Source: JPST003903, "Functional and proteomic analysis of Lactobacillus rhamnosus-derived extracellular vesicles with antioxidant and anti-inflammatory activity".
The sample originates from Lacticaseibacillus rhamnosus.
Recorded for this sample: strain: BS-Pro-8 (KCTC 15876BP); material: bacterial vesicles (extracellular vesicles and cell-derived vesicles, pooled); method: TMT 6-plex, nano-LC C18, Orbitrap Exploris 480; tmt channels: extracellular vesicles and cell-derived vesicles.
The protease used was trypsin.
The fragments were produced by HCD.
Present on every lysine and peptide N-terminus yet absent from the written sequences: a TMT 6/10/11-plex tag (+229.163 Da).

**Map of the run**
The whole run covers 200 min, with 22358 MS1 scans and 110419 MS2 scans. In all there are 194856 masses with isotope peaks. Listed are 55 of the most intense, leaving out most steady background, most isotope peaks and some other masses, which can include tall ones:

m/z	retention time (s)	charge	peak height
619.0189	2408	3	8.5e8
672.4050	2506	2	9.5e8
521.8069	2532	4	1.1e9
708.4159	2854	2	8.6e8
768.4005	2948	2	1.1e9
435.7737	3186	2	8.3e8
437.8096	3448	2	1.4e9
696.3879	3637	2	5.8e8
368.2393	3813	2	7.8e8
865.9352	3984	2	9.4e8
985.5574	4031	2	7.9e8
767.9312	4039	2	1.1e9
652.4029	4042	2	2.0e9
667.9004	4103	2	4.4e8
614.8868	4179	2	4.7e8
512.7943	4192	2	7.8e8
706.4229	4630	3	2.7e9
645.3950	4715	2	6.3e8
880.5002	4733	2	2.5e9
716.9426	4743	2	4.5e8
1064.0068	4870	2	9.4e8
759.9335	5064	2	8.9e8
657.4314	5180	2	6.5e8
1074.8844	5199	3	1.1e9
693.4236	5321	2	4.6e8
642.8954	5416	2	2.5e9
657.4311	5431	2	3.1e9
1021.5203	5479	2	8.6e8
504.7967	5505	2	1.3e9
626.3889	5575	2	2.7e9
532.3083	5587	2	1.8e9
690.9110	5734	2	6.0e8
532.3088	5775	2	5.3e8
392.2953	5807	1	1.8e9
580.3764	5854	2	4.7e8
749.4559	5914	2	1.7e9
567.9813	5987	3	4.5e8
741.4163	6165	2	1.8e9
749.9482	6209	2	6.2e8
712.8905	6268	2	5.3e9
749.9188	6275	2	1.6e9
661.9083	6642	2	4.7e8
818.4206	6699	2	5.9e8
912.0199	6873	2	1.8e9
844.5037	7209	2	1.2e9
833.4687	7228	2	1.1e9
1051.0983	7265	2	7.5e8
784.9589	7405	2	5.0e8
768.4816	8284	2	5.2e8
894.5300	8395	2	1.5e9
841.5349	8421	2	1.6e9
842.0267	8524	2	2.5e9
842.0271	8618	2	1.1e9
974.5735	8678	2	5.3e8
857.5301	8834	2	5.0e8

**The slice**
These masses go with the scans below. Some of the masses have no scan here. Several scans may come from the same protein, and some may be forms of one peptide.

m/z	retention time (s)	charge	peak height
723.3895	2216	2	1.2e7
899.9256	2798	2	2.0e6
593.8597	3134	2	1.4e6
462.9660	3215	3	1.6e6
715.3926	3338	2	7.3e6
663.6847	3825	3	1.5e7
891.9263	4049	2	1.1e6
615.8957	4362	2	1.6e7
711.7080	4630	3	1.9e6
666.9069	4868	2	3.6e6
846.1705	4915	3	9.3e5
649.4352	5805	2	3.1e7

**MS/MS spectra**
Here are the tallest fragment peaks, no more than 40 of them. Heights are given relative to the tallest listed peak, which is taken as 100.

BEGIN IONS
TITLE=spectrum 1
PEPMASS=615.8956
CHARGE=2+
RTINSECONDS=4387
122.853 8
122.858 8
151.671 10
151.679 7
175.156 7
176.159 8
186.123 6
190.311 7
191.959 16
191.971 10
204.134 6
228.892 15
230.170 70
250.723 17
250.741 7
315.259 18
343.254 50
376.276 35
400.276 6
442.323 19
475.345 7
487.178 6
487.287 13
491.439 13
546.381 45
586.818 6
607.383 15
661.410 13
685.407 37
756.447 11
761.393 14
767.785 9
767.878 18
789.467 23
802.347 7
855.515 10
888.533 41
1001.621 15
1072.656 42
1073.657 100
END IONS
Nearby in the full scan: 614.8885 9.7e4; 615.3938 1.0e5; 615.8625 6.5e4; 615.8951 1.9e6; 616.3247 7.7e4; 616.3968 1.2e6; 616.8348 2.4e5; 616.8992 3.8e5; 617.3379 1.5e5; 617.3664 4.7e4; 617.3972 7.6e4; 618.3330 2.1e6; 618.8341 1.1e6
Possible peptides:
1) IVQDAVK (prob. 99%)
Source protein: Membrane protein insertase YidC (yidC, A0A171J8B2)
Explained peaks:
y1+ 376.28
y2+ 475.35
y3+ 546.38
y4+ 661.41
y5+ 789.47
y6+ 888.53
b1+ 343.25
b2+ 442.32
b4+ 685.41
b5+ 756.45
b6+ 855.52
a1+ 315.26
p-NH3++ 607.38
tag ion 230.17

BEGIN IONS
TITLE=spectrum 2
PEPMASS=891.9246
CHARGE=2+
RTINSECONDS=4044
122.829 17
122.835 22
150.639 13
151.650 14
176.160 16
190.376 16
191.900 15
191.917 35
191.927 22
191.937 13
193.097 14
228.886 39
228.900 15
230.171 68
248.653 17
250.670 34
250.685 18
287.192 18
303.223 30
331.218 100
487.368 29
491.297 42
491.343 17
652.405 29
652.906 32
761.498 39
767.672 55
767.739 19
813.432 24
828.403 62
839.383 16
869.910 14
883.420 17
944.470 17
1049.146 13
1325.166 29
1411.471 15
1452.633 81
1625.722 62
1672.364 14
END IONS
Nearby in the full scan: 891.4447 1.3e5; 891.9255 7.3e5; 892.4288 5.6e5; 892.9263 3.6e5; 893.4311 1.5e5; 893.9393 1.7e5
Possible peptides:
1) TPEQQMAANNYMR (prob. 90%)
Source protein: Membrane protein insertase YidC (yidC, A0A171J8B2)
Explained peaks:
y7+ 839.38
y12+ 1452.63
b1+ 331.22
b5+ 813.43
b6+ 944.47
a1+ 303.22
p-NH3++ 883.42
tag ion 230.17

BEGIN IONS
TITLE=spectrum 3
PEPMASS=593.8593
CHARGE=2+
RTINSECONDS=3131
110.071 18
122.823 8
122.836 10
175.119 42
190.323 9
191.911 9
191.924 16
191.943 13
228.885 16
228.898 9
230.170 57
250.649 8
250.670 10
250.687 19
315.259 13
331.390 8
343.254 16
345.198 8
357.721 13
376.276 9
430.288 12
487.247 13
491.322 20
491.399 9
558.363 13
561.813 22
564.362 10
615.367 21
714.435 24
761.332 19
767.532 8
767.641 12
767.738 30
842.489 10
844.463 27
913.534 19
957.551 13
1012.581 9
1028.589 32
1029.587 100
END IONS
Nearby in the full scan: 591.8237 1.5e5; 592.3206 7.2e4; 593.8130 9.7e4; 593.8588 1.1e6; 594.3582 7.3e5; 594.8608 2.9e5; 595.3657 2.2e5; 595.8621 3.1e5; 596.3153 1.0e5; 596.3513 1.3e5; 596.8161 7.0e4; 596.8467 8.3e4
Possible peptides:
1) LSGQVQAVR (prob. 99%)
Source protein: Efflux RND transporter periplasmic adaptor subunit (E6L36_00210, A0AB74IBE7)
Explained peaks:
y1+ 175.12
y8+ 844.46
b1+ 343.25
b2+ 430.29
b4+ 615.37
b5+ 714.44
b6+ 842.49
b7+ 913.53
a1+ 315.26
tag ion 230.17

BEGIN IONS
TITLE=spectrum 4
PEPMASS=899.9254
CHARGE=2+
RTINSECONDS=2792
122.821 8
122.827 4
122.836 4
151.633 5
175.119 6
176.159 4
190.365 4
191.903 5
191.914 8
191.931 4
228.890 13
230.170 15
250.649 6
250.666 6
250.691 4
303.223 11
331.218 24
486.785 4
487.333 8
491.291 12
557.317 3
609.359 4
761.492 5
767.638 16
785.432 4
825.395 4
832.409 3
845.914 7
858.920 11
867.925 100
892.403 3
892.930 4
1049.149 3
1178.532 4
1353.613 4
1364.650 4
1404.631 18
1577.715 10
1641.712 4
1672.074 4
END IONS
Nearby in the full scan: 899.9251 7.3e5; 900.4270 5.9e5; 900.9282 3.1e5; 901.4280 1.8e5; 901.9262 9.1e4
Possible peptides:
1) TPEQQM[Oxidation]AANNYMR (prob. 55%)
2) TPEQQMAANNYM[Oxidation]R (prob. 35%)
The site of the modification is ambiguous.
Source protein: Membrane protein insertase YidC (yidC, A0A171J8B2)
Explained peaks (top candidate):
y1+ 175.12
b1+ 331.22
b3+ 557.32
y10-CH4SO+ 1178.53
y12-CH4SO+ 1404.63
a1+ 303.22
p-CH4SO++ 867.93
tag ion 230.17

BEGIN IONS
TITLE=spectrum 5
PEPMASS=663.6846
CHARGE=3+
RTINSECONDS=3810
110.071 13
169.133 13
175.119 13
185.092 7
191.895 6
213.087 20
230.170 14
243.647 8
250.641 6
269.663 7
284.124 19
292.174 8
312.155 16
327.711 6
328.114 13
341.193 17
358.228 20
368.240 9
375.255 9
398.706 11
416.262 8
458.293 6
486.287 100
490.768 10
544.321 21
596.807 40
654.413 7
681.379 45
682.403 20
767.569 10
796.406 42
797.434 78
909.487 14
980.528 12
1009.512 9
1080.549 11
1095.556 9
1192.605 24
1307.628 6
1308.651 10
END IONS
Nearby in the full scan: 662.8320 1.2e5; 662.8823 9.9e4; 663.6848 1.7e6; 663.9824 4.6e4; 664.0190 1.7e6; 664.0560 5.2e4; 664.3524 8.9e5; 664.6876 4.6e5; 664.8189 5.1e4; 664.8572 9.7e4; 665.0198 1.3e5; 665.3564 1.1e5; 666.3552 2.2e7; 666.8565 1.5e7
Possible peptides:
1) QQPVDPDAIDHQQLR (prob. 99%)
Source protein: Membrane protein insertase YidC (yidC, A0A171J8B2)
Explained peaks:
y1+ 175.12
y3+ 416.26
y4+ 544.32
y5+ 681.38
y5++ 341.19
y6+ 796.41
y6++ 398.71
y7+ 909.49
y8+ 980.53
y8++ 490.77
y9+ 1095.56
y10+ 1192.61
y10++ 596.81
y11+ 1307.63
b1+ 358.23
b2+ 486.29
b4+ 682.40
b5+ 797.43
b7+ 1009.51
b8+ 1080.55
b10+ 1308.65
a2+ 458.29
a4+ 654.41
int DP-CO 185.09
int DP 213.09
int PDA 284.12
int PVD 312.16
int DPD 328.11
imm. H 110.07
tag ion 230.17

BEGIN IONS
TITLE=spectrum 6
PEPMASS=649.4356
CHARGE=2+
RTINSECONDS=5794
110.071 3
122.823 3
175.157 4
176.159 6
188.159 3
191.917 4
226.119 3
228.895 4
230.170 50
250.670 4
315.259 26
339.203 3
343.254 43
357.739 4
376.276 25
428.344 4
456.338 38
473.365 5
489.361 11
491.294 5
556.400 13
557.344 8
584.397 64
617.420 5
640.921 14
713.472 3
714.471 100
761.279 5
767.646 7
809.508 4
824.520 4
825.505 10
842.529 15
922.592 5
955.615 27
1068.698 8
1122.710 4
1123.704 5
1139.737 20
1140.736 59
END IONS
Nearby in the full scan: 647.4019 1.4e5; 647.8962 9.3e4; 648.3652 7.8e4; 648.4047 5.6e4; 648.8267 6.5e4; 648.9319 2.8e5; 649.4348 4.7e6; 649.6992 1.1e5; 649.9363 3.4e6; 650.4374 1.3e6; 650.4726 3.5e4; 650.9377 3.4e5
Possible peptides:
1) ILQPQLK (prob. 99%)
Source protein: Membrane protein insertase YidC (yidC, A0A171J8B2)
Explained peaks:
y1+ 376.28
y2+ 489.36
y3+ 617.42
y4+ 714.47
y4++ 357.74
y5+ 842.53
y6+ 955.62
b1+ 343.25
b2+ 456.34
b3+ 584.40
b5+ 809.51
b6+ 922.59
y5-NH3+ 825.51
a1+ 315.26
a2+ 428.34
a3+ 556.40
p-NH3++ 640.92
int QP 226.12
int LQP 339.20
tag ion 230.17

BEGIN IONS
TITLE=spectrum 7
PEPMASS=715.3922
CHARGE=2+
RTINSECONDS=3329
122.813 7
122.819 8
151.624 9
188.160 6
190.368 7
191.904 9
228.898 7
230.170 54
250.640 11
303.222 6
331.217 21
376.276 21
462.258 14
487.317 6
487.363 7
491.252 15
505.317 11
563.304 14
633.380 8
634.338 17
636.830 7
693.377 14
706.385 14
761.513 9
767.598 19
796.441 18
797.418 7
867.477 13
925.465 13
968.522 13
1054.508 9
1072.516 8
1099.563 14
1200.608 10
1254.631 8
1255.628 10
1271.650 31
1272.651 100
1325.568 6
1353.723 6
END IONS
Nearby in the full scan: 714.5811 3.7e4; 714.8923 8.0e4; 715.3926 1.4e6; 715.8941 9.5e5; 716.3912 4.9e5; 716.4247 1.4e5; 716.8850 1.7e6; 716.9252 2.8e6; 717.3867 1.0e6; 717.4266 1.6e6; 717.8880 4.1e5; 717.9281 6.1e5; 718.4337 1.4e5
Possible peptides:
1) TMTAYQEK (prob. 99%)
Source protein: Membrane protein insertase YidC (yidC, A0A171J8B2)
Explained peaks:
y1+ 376.28
y2+ 505.32
y3+ 633.38
y4+ 796.44
y5+ 867.48
y6+ 968.52
y7+ 1099.56
b1+ 331.22
b2+ 462.26
b3+ 563.30
b4+ 634.34
b6+ 925.47
b7+ 1054.51
a1+ 303.22
p-H2O++ 706.39
tag ion 230.17

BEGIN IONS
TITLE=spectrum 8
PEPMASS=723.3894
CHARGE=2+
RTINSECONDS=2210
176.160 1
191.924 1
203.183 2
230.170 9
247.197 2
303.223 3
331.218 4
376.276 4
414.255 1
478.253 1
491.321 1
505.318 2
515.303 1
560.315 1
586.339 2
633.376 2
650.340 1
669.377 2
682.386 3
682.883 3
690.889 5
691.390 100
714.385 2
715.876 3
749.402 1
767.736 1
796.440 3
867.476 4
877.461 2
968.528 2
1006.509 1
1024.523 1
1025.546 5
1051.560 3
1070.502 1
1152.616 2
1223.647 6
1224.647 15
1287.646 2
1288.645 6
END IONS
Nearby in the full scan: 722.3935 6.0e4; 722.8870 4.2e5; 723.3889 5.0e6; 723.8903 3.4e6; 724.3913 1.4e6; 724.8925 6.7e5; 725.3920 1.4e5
Compared with scan 7, this peptide measures about 15.99 Da heavier. Recurring here: scan 7's b1+, y1+, y2+, y3+, y4+, y5+ and y6+. Shifted by that mass: that scan's b2+ to 478.25, b4+ to 650.34, b7+ to 1070.50.
Possible peptides:
1) TM[Oxidation]TAYQEK (prob. 90%)
Source protein: Membrane protein insertase YidC (yidC, A0A171J8B2)
Explained peaks:
y1+ 376.28
y2+ 505.32
y3+ 633.38
y4+ 796.44
y5+ 867.48
y6+ 968.53
b1+ 331.22
b2+ 478.25
b4+ 650.34
b7+ 1070.50
y7-CH4SO+ 1051.56
b2-CH4SO+ 414.26
b3-CH4SO+ 515.30
b4-CH4SO+ 586.34
b5-CH4SO+ 749.40
b6-CH4SO+ 877.46
b7-CH4SO+ 1006.51
a1+ 303.22
p-CH4SO++ 691.39
p-H2O++ 714.39
tag ion 230.17

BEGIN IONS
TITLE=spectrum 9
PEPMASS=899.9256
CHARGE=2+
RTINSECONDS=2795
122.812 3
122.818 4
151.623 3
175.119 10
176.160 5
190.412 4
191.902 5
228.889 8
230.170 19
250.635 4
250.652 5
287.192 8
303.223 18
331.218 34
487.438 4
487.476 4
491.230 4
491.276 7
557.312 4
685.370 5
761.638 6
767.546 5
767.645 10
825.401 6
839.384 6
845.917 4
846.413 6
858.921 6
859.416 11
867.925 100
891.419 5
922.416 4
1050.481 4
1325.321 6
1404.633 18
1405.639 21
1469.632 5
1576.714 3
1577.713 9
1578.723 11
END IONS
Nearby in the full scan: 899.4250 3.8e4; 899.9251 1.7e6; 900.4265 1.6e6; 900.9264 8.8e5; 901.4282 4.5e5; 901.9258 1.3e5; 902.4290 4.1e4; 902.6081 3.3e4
Possible peptides:
1) TPEQQM[Oxidation]AANNYMR (prob. 85%)
Source protein: Membrane protein insertase YidC (yidC, A0A171J8B2)
Explained peaks:
y1+ 175.12
y7+ 839.38
b1+ 331.22
b3+ 557.31
b4+ 685.37
y8-CH4SO+ 922.42
y9-CH4SO+ 1050.48
y12-CH4SO+ 1404.63
a1+ 303.22
p-CH4SO++ 867.93
tag ion 230.17
y12-CH4SO+ isotope 1405.64

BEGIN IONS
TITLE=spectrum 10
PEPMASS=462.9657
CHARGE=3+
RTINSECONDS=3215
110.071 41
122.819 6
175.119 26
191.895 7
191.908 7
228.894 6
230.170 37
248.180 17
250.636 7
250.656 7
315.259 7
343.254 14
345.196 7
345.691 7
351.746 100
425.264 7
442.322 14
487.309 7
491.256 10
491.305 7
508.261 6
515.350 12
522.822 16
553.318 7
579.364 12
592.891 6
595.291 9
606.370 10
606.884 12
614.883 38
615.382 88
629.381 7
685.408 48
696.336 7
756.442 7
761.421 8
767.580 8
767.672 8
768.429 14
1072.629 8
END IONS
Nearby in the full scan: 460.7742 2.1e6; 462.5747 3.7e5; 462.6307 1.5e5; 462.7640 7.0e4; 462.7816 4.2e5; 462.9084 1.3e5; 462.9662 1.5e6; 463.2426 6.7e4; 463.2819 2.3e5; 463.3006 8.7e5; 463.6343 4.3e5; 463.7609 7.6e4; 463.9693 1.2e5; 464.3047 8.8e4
Against scan 1, this peptide measures about 156.10 Da heavier. Shared peaks include that scan's b1+, b2+, b4+ and b5+.
Possible peptides:
1) IVQDAVKR (prob. 70%)
Source protein: Membrane protein insertase YidC (yidC, A0A171J8B2), if the peptide is right
Explained peaks:
y1+ 175.12
y4++ 351.75
y7++ 522.82
b1+ 343.25
b2+ 442.32
b4+ 685.41
b5+ 756.44
b7++ 606.88
y2-NH3+ 515.35
a1+ 315.26
tag ion 230.17

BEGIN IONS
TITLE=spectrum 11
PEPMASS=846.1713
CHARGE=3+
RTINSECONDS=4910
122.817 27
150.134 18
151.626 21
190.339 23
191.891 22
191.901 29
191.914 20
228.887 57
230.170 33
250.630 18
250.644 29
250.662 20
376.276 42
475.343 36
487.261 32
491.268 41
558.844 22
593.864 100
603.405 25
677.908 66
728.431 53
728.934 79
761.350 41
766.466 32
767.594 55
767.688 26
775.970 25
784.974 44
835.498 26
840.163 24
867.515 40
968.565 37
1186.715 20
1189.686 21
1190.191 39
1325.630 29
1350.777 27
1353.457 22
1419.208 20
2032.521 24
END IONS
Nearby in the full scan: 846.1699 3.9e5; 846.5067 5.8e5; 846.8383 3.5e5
Possible peptides:
1) QTKPTTAPATLTTYQVK (prob. 99%)
Source protein: Efflux RND transporter periplasmic adaptor subunit (E6L36_00210, A0AB74IBE7)
Explained peaks:
y1+ 376.28
y2+ 475.34
y3+ 603.41
y4+ 766.47
y5+ 867.52
y6+ 968.57
y10+ 1350.78
b7+ 1186.72
b7++ 593.86
b9++ 677.91
b10++ 728.43
b11++ 784.97
b12++ 835.50
b11-H2O++ 775.97
p-H2O+++ 840.16
tag ion 230.17
b10++ isotope 728.93

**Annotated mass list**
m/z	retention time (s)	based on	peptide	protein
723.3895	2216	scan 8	TM[Oxidation]TAYQEK	yidC
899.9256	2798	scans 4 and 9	TPEQQM[Oxidation]AANNYMR	yidC
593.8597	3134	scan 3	LSGQVQAVR	Efflux RND transporter periplasmic adaptor subunit (A0AB74IBE7)
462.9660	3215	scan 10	IVQDAVKR (uncertain)	yidC, if the peptide is right
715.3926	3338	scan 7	TMTAYQEK	yidC
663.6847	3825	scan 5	QQPVDPDAIDHQQLR	yidC
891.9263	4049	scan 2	TPEQQMAANNYMR	yidC
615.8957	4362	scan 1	IVQDAVK	yidC
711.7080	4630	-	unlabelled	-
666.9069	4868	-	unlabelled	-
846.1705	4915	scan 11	QTKPTTAPATLTTYQVK	Efflux RND transporter periplasmic adaptor subunit (A0AB74IBE7)
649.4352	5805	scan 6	ILQPQLK	yidC

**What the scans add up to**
- Scans 1, 2, 4, 5, 6, 7, 8 and 9: 5 peptides of Membrane protein insertase YidC (yidC, A0A171J8B2). These scans cover residues 93-100, 103-116, 120-132 and 304-318 of its 330 residues. Scan 10 may belong here too.
- Scans 3 and 11: 2 peptides of Efflux RND transporter periplasmic adaptor subunit (E6L36_00210, A0AB74IBE7). These scans cover residues 40-56 and 62-70 of its 356 residues.